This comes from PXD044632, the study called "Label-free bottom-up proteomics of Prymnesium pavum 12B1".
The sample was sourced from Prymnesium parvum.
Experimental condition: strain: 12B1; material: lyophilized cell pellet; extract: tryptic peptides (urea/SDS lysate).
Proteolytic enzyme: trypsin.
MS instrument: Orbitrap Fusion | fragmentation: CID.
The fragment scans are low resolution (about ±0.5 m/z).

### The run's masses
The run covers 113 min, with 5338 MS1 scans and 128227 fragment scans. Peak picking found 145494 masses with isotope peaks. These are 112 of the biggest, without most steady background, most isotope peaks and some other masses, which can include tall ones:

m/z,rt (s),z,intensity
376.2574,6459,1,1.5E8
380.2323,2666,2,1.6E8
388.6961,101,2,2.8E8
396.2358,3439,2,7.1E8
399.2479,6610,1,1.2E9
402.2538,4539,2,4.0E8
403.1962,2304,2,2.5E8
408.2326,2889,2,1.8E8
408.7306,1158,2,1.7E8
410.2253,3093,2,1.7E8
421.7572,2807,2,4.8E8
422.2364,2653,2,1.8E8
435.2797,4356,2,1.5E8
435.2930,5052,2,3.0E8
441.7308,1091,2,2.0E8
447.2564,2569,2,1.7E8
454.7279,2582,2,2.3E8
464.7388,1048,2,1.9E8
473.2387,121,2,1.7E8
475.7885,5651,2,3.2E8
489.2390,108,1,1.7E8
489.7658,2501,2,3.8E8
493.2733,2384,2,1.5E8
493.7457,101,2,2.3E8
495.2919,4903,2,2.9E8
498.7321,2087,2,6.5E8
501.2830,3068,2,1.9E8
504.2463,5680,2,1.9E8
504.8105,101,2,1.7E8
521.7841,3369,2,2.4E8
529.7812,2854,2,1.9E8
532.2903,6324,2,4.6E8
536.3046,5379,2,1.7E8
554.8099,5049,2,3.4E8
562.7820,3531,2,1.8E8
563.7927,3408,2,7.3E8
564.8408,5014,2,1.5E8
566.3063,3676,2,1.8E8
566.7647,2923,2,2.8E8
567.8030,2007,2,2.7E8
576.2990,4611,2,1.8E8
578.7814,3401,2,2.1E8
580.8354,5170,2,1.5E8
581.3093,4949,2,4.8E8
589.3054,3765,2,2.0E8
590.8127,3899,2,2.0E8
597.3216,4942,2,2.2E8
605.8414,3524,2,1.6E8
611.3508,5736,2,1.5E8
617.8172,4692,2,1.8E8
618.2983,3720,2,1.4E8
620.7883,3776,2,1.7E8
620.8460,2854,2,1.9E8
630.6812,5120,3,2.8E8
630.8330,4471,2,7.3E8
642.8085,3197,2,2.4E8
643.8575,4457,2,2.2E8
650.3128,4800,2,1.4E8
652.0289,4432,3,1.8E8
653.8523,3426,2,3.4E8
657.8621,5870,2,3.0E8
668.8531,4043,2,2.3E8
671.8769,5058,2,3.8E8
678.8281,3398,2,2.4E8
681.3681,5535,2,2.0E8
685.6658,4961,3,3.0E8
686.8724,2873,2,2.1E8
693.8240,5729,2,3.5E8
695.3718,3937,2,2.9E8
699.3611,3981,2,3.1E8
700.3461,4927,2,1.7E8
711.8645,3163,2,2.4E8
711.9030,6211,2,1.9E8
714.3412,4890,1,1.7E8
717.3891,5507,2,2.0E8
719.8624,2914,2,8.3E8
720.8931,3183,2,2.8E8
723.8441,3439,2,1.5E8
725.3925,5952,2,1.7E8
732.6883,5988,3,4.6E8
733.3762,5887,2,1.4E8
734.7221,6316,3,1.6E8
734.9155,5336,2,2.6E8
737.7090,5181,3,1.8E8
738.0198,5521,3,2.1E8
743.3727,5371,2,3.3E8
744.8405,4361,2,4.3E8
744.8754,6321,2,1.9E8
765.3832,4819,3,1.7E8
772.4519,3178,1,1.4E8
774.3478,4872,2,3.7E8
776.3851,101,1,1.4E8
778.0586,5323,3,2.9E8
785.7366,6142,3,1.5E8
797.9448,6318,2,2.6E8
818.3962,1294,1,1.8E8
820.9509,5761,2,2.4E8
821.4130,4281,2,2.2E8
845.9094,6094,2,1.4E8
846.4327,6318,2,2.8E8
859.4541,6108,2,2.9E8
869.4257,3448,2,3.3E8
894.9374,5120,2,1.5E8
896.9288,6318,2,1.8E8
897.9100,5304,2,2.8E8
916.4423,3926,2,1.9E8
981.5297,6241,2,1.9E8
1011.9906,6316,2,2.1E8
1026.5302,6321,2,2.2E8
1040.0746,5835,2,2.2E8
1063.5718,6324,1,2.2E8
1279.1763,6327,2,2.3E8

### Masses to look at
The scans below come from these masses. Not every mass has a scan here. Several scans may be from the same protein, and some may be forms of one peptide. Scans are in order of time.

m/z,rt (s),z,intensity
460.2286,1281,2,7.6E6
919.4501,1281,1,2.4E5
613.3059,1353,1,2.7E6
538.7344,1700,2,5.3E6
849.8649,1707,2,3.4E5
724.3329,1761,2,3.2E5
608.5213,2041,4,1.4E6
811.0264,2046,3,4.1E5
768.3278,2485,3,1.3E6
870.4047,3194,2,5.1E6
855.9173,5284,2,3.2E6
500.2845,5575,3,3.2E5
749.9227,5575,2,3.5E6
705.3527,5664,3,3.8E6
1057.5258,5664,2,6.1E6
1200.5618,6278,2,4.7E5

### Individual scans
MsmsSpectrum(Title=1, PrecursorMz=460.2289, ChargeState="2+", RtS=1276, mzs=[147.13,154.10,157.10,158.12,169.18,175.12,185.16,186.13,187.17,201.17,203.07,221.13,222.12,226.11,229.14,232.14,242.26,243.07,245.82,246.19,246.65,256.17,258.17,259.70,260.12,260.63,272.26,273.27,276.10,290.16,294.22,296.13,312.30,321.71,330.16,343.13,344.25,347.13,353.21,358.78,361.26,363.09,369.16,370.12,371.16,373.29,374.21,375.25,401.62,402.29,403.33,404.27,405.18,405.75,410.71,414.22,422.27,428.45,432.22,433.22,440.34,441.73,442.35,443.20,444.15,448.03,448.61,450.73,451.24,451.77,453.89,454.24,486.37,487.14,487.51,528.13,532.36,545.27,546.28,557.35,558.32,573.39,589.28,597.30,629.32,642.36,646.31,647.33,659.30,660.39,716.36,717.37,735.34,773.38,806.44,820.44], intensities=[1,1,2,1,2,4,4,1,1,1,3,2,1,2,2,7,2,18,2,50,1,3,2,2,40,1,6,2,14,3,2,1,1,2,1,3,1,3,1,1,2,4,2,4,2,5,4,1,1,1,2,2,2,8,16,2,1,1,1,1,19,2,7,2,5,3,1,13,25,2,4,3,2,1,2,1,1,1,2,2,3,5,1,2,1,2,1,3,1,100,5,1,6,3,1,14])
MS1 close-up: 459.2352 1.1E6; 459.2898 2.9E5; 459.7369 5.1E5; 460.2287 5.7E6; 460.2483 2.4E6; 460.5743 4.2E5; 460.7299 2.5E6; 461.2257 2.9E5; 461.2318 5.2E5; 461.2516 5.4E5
Possible identities:
#1 VC(cam)SDPTLK	probable
Protein: Fibronectin type-III domain-containing protein (AB1Y20_011442, A0AB34ILV7)
Fragment matches:
y5	573.39
y6	660.39
y7	820.44
y7++	410.71
b2	260.12
b3	347.13
b7	773.38
y4-H2O	440.34
b4-H2O	444.15
a2	232.14
b2-NH3 or y2-NH3	243.07
p-H2O++	451.24

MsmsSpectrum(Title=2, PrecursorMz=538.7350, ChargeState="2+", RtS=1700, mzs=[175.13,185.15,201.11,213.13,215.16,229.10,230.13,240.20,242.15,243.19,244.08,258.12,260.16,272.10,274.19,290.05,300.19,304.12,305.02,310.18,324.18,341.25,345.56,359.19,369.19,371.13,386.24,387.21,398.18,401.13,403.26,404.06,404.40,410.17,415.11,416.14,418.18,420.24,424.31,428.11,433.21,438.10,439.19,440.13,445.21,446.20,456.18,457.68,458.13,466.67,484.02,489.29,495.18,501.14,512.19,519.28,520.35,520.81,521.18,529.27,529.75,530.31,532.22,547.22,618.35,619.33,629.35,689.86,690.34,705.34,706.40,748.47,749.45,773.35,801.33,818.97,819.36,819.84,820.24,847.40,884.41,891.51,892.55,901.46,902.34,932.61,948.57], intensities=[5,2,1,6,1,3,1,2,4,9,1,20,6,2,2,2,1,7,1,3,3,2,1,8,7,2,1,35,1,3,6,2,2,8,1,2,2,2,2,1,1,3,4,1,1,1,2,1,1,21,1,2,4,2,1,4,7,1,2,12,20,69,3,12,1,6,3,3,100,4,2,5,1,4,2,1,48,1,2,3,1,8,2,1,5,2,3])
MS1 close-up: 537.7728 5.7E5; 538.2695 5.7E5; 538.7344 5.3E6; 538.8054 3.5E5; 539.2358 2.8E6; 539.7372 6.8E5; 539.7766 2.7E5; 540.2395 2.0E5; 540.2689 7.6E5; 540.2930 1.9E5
Possible identities:
#1 SGLEC(cam)PEER	secure
Protein: Fibronectin type-III domain-containing protein (AB1Y20_011442, A0AB34ILV7)
Fragment matches:
y1	175.13
y2	304.12
y4	530.31
y5	690.34
y6	819.36
y6++	410.17
y7++	466.67
b3	258.12
b4	387.21
b5	547.22
b7	773.35
b8	902.34
y3-NH3	416.14
b4-H2O	369.19
b5-H2O	529.27
a4	359.19
a5	519.28
p-H2O++	529.75

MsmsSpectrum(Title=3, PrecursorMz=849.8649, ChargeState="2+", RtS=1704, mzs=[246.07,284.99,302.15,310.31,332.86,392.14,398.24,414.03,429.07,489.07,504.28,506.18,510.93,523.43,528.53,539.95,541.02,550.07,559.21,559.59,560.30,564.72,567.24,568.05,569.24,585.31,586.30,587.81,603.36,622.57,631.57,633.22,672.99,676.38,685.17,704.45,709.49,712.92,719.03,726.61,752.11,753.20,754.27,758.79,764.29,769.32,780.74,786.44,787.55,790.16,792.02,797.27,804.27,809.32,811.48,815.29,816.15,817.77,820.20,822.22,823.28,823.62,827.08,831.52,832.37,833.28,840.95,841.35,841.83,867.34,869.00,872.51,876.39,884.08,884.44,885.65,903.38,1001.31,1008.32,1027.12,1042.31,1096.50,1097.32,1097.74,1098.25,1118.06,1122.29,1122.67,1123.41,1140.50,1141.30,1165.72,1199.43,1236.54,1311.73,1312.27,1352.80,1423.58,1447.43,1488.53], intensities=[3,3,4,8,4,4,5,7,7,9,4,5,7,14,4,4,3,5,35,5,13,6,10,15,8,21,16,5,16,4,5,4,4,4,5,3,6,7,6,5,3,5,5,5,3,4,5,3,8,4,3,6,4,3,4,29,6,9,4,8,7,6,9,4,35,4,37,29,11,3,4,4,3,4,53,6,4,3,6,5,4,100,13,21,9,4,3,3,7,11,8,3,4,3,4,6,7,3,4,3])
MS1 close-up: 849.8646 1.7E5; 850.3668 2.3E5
Possible identities:
#1 DGTNGGTPDPNNPDATR	secure
Protein: Fibronectin type-III domain-containing protein (AB1Y20_011442, A0AB34ILV7)
Fragment matches:
y5	559.21
y8	884.44
y10	1096.50
b7	603.36
b9	815.29
b12	1140.50
b15	1423.58
y7-H2O	769.32
y12-H2O	1236.54
b7-H2O	585.31
b9-H2O	797.27
b11-H2O	1008.32
b12-NH3	1123.41
a3	246.07
p-H2O++	840.95
b9 iso1	816.15
y10 iso1	1097.32
b12 iso1	1141.30

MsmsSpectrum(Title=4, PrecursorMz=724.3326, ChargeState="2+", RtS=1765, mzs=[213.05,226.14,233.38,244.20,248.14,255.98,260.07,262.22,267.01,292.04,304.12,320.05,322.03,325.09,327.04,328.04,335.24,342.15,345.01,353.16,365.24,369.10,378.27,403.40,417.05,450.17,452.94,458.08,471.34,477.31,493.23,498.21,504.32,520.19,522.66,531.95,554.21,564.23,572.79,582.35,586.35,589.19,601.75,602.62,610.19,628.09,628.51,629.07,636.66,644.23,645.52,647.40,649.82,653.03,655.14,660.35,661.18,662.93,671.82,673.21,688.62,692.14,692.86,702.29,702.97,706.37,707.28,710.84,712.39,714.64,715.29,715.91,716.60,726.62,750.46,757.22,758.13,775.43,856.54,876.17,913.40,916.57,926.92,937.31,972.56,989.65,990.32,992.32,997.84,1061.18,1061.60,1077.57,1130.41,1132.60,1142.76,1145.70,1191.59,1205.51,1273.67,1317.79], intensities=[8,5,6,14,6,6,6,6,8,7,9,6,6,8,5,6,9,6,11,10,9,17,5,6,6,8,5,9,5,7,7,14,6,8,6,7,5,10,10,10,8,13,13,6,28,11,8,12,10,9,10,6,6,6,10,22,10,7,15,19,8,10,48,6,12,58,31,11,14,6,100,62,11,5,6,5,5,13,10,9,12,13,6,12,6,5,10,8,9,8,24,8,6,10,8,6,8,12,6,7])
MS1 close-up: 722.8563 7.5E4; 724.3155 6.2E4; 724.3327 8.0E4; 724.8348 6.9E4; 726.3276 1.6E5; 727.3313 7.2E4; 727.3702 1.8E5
Possible identities:
#1 IDSAANTNEEVER	secure
Protein: Uncharacterized protein (AB1Y20_000222, A0AB34K7K3)
Fragment matches:
y2	304.12
y3	403.40
y6	775.43
y8	990.32
y9	1061.60
y10	1132.60
b5	458.08
b7	673.21
b9	916.57
b12	1273.67
y8-H2O	972.56
b6-H2O	554.21
p-H2O++	715.29

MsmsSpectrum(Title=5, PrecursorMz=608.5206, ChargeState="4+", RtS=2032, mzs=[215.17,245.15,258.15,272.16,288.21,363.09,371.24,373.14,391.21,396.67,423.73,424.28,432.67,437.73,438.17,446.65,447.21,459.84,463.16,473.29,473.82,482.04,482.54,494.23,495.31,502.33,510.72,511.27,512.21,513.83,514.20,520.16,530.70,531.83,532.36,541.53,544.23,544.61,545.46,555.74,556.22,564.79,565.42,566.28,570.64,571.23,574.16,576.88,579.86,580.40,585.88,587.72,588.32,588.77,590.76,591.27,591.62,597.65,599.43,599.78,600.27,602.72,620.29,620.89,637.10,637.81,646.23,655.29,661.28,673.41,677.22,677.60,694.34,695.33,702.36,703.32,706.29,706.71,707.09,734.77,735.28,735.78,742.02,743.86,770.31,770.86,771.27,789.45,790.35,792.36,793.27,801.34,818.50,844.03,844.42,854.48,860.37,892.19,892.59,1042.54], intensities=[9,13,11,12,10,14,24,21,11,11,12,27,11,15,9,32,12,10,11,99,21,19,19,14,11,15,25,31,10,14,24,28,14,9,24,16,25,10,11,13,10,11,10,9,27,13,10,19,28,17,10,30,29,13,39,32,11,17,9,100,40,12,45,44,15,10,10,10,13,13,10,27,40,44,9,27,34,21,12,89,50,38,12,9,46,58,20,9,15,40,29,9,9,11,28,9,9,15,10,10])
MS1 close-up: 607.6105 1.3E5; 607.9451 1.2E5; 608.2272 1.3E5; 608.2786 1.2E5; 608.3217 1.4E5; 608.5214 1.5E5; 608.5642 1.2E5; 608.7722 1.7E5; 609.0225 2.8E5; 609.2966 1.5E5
Possible identities:
#1 KGYC(cam)ANPTAGGDVPNHPADC(cam)TTK	secure
Protein: Fibronectin type-III domain-containing protein (AB1Y20_011442, A0AB34ILV7)
Fragment matches:
y6	695.33
y7	792.36
y11++	620.29
y13++	706.29
y14++	734.77
y15++	770.31
b6	694.34

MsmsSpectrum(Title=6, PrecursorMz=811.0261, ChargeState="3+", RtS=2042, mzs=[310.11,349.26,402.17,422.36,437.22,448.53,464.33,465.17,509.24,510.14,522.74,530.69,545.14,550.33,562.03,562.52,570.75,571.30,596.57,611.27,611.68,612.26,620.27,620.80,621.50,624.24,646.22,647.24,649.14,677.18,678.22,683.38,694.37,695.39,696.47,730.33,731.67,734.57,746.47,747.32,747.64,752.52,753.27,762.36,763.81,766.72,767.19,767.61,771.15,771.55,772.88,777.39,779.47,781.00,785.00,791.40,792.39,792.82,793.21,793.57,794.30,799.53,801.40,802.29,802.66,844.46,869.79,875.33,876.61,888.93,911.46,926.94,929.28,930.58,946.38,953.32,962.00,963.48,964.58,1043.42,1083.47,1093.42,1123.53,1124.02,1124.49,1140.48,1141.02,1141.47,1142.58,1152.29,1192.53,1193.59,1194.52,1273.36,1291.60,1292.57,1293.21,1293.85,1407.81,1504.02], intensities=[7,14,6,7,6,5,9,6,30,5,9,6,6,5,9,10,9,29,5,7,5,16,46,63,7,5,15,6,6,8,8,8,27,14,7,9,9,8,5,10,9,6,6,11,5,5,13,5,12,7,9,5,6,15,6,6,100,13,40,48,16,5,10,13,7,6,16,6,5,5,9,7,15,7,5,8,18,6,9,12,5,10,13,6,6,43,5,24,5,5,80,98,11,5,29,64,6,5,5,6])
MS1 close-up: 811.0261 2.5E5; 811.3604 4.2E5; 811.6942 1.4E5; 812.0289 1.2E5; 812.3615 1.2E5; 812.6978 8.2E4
Same neutral mass as scan 5, at another charge and at about the same time. The peaks in common include scan 5's b6, y7 and y11++.
Possible identities:
#1 KGYC(cam)ANPTAGGDVPNHPADC(cam)TTK	secure
Protein: Fibronectin type-III domain-containing protein (AB1Y20_011442, A0AB34ILV7)
Fragment matches:
y5	624.24
y7	792.39
y9	1043.42
y10	1140.48
y10++	570.75
y11++	620.27
y17++	869.79
b6	694.37
b7	791.40
b9	963.48
b12	1192.53
b13	1291.60
b13++	646.22
y8-H2O	911.46
y3 or b3	349.26
y4 or b4	509.24
y12++ or y6-NH3	678.22
y19++ or b19++	962.00
y21++ or y10-NH3	1123.53

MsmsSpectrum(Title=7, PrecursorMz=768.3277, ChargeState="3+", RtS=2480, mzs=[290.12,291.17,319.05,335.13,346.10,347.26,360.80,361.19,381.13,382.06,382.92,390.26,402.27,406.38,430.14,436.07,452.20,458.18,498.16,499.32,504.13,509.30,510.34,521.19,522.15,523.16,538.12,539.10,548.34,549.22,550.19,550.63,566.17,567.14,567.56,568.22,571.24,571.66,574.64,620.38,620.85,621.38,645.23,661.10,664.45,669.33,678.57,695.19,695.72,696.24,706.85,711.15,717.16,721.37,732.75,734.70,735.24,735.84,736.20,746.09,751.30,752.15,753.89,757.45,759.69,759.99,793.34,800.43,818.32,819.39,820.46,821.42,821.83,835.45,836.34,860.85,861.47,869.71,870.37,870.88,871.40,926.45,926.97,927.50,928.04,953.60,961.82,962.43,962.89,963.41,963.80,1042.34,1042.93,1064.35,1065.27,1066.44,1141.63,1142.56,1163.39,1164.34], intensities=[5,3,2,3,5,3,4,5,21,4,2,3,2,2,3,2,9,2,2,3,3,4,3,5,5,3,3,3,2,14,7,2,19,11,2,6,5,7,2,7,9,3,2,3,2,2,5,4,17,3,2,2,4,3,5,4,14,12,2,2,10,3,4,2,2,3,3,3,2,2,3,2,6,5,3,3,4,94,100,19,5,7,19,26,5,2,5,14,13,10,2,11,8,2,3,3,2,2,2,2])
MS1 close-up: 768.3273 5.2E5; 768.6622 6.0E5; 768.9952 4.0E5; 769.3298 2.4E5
Against scan 6, this peptide measures about 128.10 Da lighter. Shared peaks include scan 6's y17++. Moved by the same mass: that scan's b6 to 566.17 (b5 here), b9 to 835.45 (b8 here).
Possible identities:
#1 GYC(cam)ANPTAGGDVPNHPADC(cam)TTK	secure
Protein: Fibronectin type-III domain-containing protein (AB1Y20_011442, A0AB34ILV7)
Fragment matches:
y4	509.30
y14++	735.24
y17++	869.71
y19++	962.43
y20++	1042.34
b3	381.13
b4	452.20
b5	566.17
b8	835.45
b5-NH3	549.22
b3 iso1	382.06
b8 iso1	836.34

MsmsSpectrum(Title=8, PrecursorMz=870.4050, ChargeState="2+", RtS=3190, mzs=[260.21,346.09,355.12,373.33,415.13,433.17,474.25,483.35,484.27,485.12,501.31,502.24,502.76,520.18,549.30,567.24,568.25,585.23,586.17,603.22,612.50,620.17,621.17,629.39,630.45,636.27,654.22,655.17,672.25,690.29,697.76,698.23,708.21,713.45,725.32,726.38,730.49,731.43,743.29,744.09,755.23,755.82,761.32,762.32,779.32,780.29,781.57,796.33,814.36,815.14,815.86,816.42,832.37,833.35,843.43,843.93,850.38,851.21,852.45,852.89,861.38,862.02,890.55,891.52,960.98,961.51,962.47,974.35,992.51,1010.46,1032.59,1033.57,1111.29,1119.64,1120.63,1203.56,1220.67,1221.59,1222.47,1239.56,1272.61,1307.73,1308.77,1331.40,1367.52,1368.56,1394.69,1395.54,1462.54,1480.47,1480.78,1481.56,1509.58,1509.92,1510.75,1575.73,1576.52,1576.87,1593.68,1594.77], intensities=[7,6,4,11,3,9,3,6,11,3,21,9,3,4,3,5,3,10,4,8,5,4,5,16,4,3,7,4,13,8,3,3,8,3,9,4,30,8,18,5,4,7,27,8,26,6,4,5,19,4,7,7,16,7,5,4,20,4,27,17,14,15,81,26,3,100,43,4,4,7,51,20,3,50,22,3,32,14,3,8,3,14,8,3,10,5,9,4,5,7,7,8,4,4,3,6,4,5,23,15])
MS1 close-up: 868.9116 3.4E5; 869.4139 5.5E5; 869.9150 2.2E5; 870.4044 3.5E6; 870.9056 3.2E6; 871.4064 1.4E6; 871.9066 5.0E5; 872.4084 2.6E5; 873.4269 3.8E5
Possible identities:
#1 TEDSSTSAAC(cam)TQQLLK	secure
Protein: Fibronectin type-III domain-containing protein (AB1Y20_011442, A0AB34ILV7)
Fragment matches:
y2	260.21
y3	373.33
y4	501.31
y5	629.39
y6	730.49
y7	890.55
y8	961.51
y9	1032.59
y10	1119.64
y11	1220.67
y12	1307.73
y13	1394.69
b3	346.09
b4	433.17
b5	520.18
b6	621.17
b7	708.21
b8	779.32
b9	850.38
b10	1010.46
b12	1239.56
b13	1367.52
b14	1480.78
b15	1593.68
y4-H2O	483.35
y4-NH3	484.27
y5-NH3	612.50
y6-NH3	713.45
y11-NH3	1203.56
b4-H2O	415.13
b6-H2O	603.22
b7-H2O	690.29
b8-H2O	761.32
b9-H2O	832.37
b10-H2O	992.51
b15-H2O	1575.73
p-H2O++	861.38
y4-NH3 iso1	485.12
y5 iso1	630.45
y6 iso1	731.43
b8-H2O iso1	762.32
b8 iso1	780.29
b9-H2O iso1	833.35
b9 iso1	851.21
y7 iso1	891.52
y8 iso1	962.47
y9 iso1	1033.57
y10 iso1	1120.63
y11 iso1	1221.59
y12 iso1	1308.77
b13 iso1	1368.56
y13 iso1	1395.54
b15 iso1	1594.77

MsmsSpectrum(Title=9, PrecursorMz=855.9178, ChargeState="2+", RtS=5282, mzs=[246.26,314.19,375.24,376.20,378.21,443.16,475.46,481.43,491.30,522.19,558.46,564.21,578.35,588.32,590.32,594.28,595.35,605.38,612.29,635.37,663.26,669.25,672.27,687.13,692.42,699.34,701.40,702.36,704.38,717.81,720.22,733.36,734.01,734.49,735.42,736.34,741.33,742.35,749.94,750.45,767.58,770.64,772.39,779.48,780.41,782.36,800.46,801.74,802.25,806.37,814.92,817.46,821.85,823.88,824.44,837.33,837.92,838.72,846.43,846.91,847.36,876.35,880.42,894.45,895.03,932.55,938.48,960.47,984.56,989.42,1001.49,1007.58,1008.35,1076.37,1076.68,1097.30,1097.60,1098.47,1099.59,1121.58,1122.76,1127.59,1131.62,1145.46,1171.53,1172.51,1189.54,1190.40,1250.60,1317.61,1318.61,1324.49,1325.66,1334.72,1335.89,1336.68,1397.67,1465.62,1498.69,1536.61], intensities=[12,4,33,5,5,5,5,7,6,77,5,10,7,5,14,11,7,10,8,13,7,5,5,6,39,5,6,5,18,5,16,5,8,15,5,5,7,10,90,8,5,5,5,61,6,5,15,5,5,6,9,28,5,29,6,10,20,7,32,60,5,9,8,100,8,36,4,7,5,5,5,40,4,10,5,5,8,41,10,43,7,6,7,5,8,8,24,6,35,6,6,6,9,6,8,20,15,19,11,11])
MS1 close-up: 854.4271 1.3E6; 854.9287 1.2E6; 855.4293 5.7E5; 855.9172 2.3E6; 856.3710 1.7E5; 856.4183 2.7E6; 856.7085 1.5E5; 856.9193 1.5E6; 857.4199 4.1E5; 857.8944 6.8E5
Possible identities:
#1 VITM(ox)ENLDSGLFEAR	secure
Protein: Uncharacterized protein (AB1Y20_022613, A0AB34JHN5)
Fragment matches:
y2	246.26
y3	375.24
y4	522.19
y5	635.37
y6	692.42
y7	779.48
y8	894.45
y9	1007.58
y10	1121.58
y11	1250.60
y12	1397.67
y12++	699.34
y13	1498.69
y13++	749.94
b3	314.19
b5	590.32
b6	704.38
b7	817.46
b8	932.55
b10	1076.68
b11	1189.54
b12	1336.68
b13	1465.62
b14	1536.61
b7-NH3	800.46
b9-H2O	1001.49
b11-H2O	1171.53
b12-H2O	1318.61
p-H2O++	846.91
y3 iso1	376.20
y7 iso1	780.41
y10 iso1	1122.76
b11 iso1	1190.40

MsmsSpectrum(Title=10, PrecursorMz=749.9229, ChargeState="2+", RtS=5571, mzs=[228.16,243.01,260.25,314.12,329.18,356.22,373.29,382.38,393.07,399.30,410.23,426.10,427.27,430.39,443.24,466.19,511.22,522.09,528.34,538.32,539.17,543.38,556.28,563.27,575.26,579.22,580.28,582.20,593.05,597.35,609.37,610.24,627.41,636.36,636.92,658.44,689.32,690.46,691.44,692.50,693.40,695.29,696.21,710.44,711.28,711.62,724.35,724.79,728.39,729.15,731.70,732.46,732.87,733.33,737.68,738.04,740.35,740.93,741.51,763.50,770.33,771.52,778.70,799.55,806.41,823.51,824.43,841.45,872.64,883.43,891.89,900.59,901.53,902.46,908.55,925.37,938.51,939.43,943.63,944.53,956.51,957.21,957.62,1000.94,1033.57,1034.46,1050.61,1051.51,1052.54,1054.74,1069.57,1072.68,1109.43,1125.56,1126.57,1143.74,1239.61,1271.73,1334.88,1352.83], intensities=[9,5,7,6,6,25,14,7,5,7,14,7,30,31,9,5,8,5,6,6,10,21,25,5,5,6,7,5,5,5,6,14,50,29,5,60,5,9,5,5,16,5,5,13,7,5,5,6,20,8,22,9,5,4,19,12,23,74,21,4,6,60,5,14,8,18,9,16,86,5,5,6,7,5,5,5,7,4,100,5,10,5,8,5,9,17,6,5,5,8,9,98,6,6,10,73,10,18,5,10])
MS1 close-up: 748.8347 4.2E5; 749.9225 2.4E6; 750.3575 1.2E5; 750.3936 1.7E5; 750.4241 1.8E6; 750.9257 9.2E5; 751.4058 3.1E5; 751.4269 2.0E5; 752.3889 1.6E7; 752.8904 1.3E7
Possible identities:
#1 LNQAEATIDLGLIK	secure
Protein: Fibronectin type-III domain-containing protein (AB1Y20_011442, A0AB34ILV7)
Fragment matches:
y2	260.25
y3	373.29
y4	430.39
y5	543.38
y6	658.44
y7	771.52
y8	872.64
y9	943.63
y10	1072.68
y11	1143.74
y12	1271.73
y12++	636.36
y13++	693.40
b2	228.16
b3	356.22
b4	427.27
b5	556.28
b6	627.41
b7	728.39
b8	841.45
b9	956.51
b10	1069.57
b11	1126.57
b12	1239.61
b13	1352.83
y10-H2O	1054.74
b4-NH3	410.23
b5-H2O	538.32
b5-NH3	539.17
b6-H2O	609.37
b6-NH3	610.24
b7-H2O	710.44
b8-H2O	823.51
b9-H2O	938.51
a4	399.30
a5	528.34
p-H2O++	740.93
y9 iso1	944.53

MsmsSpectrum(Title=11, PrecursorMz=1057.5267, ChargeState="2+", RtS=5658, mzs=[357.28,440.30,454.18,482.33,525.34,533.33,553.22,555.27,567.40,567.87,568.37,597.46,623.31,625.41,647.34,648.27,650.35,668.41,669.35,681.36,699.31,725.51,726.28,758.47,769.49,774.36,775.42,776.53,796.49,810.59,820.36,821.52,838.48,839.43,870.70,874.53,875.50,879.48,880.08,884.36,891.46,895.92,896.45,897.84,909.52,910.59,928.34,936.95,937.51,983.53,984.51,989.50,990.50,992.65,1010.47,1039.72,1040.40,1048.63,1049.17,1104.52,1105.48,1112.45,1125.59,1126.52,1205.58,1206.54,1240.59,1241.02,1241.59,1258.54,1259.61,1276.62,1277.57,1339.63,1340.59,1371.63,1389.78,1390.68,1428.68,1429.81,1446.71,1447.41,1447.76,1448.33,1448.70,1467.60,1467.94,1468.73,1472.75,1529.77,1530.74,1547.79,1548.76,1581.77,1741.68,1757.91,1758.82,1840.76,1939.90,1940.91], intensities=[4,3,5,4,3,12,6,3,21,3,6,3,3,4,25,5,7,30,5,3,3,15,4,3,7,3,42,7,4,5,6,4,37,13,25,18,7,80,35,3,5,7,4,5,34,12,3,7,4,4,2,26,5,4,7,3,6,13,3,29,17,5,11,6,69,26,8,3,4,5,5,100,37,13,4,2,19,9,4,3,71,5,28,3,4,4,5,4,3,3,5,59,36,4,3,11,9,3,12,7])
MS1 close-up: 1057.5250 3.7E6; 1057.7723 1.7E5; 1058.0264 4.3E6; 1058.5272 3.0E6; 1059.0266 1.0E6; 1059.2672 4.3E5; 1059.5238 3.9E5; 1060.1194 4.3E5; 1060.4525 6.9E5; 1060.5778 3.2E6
Possible identities:
#1 AGIDPITGLATDDVQNC(cam)VVR	secure
Protein: Fibronectin type-III domain-containing protein (AB1Y20_011442, A0AB34ILV7)
Fragment matches:
y4	533.33
y5	647.34
y6	775.42
y7	874.53
y8	989.50
y9	1104.52
y10	1205.58
y11	1276.62
y12	1389.78
y13	1446.71
y14	1547.79
y14++	774.36
y16	1757.91
y16++	879.48
y17++	936.95
b4	357.28
b5	454.18
b6	567.40
b7	668.41
b8	725.51
b9	838.48
b10	909.52
b11	1010.47
b12	1125.59
b13	1240.59
b14	1339.63
b16	1581.77
b18	1840.76
b19	1939.90
y6-NH3	758.47
y11-H2O	1258.54
y12-H2O	1371.63
y13-H2O	1428.68
y14-H2O	1529.77
y14-NH3	1530.74
y16-H2O++	870.70
b7-H2O	650.35
b10-H2O	891.46
b11-H2O	992.65
a9	810.59
p-H2O++	1048.63
y5 iso1	648.27
b7 iso1	669.35
y6 iso1	776.53
b9 iso1	839.43
y7 iso1	875.50
b10 iso1	910.59
y8 iso1	990.50
y9 iso1	1105.48
b12 iso1	1126.52
y10 iso1	1206.54
y11 iso1	1277.57
b14 iso1	1340.59
y12 iso1	1390.68
y13-H2O iso1	1429.81
y14 iso1	1548.76
y16 iso1	1758.82
b19 iso1	1940.91

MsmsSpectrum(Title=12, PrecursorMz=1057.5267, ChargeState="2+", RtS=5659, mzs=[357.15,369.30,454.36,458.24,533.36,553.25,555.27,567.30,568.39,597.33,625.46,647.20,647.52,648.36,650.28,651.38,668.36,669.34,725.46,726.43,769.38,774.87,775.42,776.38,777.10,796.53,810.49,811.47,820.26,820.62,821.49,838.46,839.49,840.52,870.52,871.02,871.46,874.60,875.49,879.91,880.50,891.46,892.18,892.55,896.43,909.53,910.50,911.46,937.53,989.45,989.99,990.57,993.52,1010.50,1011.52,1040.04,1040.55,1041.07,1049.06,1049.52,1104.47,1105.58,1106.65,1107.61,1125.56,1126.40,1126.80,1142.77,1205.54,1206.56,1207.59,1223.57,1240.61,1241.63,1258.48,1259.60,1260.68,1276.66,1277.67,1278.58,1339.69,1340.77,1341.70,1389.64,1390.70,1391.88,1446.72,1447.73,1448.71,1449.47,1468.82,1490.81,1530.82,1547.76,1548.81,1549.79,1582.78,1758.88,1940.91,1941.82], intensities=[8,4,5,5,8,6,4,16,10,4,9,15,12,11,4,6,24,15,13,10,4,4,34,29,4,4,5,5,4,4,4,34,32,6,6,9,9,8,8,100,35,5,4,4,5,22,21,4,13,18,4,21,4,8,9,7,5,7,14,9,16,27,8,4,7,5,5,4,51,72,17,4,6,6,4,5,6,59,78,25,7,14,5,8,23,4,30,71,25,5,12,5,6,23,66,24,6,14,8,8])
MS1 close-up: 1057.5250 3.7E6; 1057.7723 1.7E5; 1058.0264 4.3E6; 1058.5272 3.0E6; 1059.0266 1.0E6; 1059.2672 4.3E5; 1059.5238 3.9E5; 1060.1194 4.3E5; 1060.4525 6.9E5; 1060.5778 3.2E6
The same precursor as scan 11 and at about the same time. Recurring here: that scan's y8, y9, y10, y11, y12, y13, y14 and y16++.
Possible identities:
#1 AGIDPITGLATDDVQNC(cam)VVR	secure
Protein: Fibronectin type-III domain-containing protein (AB1Y20_011442, A0AB34ILV7)
Fragment matches:
y4	533.36
y5	647.20
y6	775.42
y7	874.60
y8	989.45
y9	1104.47
y10	1205.54
y11	1276.66
y12	1389.64
y13	1446.72
y14	1547.76
y16++	879.91
b4	357.15
b5	454.36
b6	567.30
b7	668.36
b8	725.46
b9	838.46
b10	909.53
b11	1010.50
b12	1125.56
b13	1240.61
b14	1339.69
y11-NH3	1259.60
y14-NH3	1530.82
b7-H2O	650.28
b7-NH3	651.38
b9-NH3	821.49
b10-H2O	891.46
b13-NH3	1223.57
a9	810.49
b12 iso1	1126.40

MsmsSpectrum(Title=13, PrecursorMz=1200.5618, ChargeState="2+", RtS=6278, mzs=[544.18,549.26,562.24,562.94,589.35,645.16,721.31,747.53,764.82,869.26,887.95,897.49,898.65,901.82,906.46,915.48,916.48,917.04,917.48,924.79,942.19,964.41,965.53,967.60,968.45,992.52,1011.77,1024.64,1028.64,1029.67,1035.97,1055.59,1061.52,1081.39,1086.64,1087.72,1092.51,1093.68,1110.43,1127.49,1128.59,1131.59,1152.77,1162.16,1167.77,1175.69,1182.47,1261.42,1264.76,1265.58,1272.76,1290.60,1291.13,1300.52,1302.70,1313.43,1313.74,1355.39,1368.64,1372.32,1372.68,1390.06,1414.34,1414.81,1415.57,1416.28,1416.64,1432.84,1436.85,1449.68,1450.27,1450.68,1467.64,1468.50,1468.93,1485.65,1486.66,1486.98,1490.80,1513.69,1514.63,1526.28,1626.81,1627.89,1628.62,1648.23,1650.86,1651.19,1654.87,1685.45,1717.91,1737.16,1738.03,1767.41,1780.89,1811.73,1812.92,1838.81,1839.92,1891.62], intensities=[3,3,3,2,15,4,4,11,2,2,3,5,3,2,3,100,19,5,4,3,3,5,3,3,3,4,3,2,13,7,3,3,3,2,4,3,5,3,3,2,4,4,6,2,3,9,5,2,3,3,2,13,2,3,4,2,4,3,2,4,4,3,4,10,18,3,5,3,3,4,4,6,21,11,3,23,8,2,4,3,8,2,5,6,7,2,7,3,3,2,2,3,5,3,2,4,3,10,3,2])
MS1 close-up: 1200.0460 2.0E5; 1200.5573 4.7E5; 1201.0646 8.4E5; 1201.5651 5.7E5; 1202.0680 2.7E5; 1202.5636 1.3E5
Possible identities:
#1 C(cam)QSSVTSC(cam)TVDFLPAGTPVAFR	secure
Protein: Fibronectin type-III domain-containing protein (AB1Y20_011442, A0AB34ILV7)
Fragment matches:
y5	589.35
y7	747.53
y9	915.48
y10	1028.64
y11	1175.69
y12	1290.60
y14	1490.80
y15	1650.86
y17	1838.81
b5	562.24
b10	1110.43
b13	1485.65
b17	1811.73
y9-H2O	897.49
y12-H2O	1272.76
b5-H2O	544.18
b10-H2O	1092.51
b13-H2O	1467.64
y9-H2O iso1	898.65
y9 iso1	916.48
y10 iso1	1029.67
b10-H2O iso1	1093.68
b13-H2O iso1	1468.50
b13 iso1	1486.66
b17 iso1	1812.92
y17 iso1	1839.92

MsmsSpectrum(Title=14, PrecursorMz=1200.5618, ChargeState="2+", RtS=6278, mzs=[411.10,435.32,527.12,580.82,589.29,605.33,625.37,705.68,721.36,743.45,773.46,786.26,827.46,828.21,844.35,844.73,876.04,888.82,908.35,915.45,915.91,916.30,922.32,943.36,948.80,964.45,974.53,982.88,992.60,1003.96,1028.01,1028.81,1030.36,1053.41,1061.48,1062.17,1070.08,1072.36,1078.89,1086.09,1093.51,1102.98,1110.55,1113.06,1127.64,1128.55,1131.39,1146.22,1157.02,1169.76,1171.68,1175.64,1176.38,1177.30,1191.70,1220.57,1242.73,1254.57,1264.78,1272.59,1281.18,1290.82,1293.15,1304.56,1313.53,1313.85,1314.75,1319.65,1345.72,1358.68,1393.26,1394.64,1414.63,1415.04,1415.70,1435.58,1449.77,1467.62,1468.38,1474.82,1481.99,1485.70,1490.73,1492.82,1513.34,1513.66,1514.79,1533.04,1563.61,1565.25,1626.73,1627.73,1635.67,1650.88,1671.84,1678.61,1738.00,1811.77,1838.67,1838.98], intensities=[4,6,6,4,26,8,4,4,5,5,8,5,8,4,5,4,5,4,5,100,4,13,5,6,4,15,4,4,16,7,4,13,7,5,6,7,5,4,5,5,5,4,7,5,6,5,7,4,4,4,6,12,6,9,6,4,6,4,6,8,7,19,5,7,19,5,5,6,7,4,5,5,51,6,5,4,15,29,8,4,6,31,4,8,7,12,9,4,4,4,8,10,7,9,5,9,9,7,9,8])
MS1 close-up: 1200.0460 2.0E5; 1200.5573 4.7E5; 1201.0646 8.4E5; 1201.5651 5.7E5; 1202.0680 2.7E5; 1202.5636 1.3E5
Same precursor as scan 13 and at about the same time. The peaks in common include scan 13's y5, y9, y10, y11, y12, y14, y15 and y17.
Possible identities:
#1 C(cam)QSSVTSC(cam)TVDFLPAGTPVAFR	probable
Protein: Fibronectin type-III domain-containing protein (AB1Y20_011442, A0AB34ILV7)
Fragment matches:
y5	589.29
y9	915.45
y10	1028.81
y11	1175.64
y12	1290.82
y14	1490.73
y15	1650.88
y16	1738.00
y17	1838.67
b10	1110.55
b13	1485.70
b17	1811.77
b10-NH3	1093.51
b13-H2O	1467.62
b15-H2O	1635.67
a4	435.32

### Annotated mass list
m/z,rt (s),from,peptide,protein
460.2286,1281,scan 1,VC(cam)SDPTLK,Fibronectin type-III domain-containing protein (A0AB34ILV7)
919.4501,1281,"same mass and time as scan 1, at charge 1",VC(cam)SDPTLK,Fibronectin type-III domain-containing protein (A0AB34ILV7)
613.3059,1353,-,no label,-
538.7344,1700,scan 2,SGLEC(cam)PEER,Fibronectin type-III domain-containing protein (A0AB34ILV7)
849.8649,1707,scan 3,DGTNGGTPDPNNPDATR,Fibronectin type-III domain-containing protein (A0AB34ILV7)
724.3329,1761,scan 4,IDSAANTNEEVER,Uncharacterized protein (A0AB34K7K3)
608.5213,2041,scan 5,KGYC(cam)ANPTAGGDVPNHPADC(cam)TTK,Fibronectin type-III domain-containing protein (A0AB34ILV7)
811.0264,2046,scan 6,KGYC(cam)ANPTAGGDVPNHPADC(cam)TTK,Fibronectin type-III domain-containing protein (A0AB34ILV7)
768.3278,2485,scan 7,GYC(cam)ANPTAGGDVPNHPADC(cam)TTK,Fibronectin type-III domain-containing protein (A0AB34ILV7)
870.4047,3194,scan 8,TEDSSTSAAC(cam)TQQLLK,Fibronectin type-III domain-containing protein (A0AB34ILV7)
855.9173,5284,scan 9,VITM(ox)ENLDSGLFEAR,Uncharacterized protein (A0AB34JHN5)
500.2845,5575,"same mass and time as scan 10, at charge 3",LNQAEATIDLGLIK,Fibronectin type-III domain-containing protein (A0AB34ILV7)
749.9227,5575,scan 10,LNQAEATIDLGLIK,Fibronectin type-III domain-containing protein (A0AB34ILV7)
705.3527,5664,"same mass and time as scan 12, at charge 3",AGIDPITGLATDDVQNC(cam)VVR,Fibronectin type-III domain-containing protein (A0AB34ILV7)
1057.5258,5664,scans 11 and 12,AGIDPITGLATDDVQNC(cam)VVR,Fibronectin type-III domain-containing protein (A0AB34ILV7)
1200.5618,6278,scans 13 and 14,C(cam)QSSVTSC(cam)TVDFLPAGTPVAFR,Fibronectin type-III domain-containing protein (A0AB34ILV7)

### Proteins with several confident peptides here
- Scans 1, 2, 3, 5, 6, 7, 8, 10, 11, 12, 13 and 14: 9 peptides of Fibronectin type-III domain-containing protein (AB1Y20_011442, A0AB34ILV7). These scans cover residues 163-179, 224-232, 269-291, 338-357, 369-376, 605-618, 728-749 and 771-786 of its 834 residues.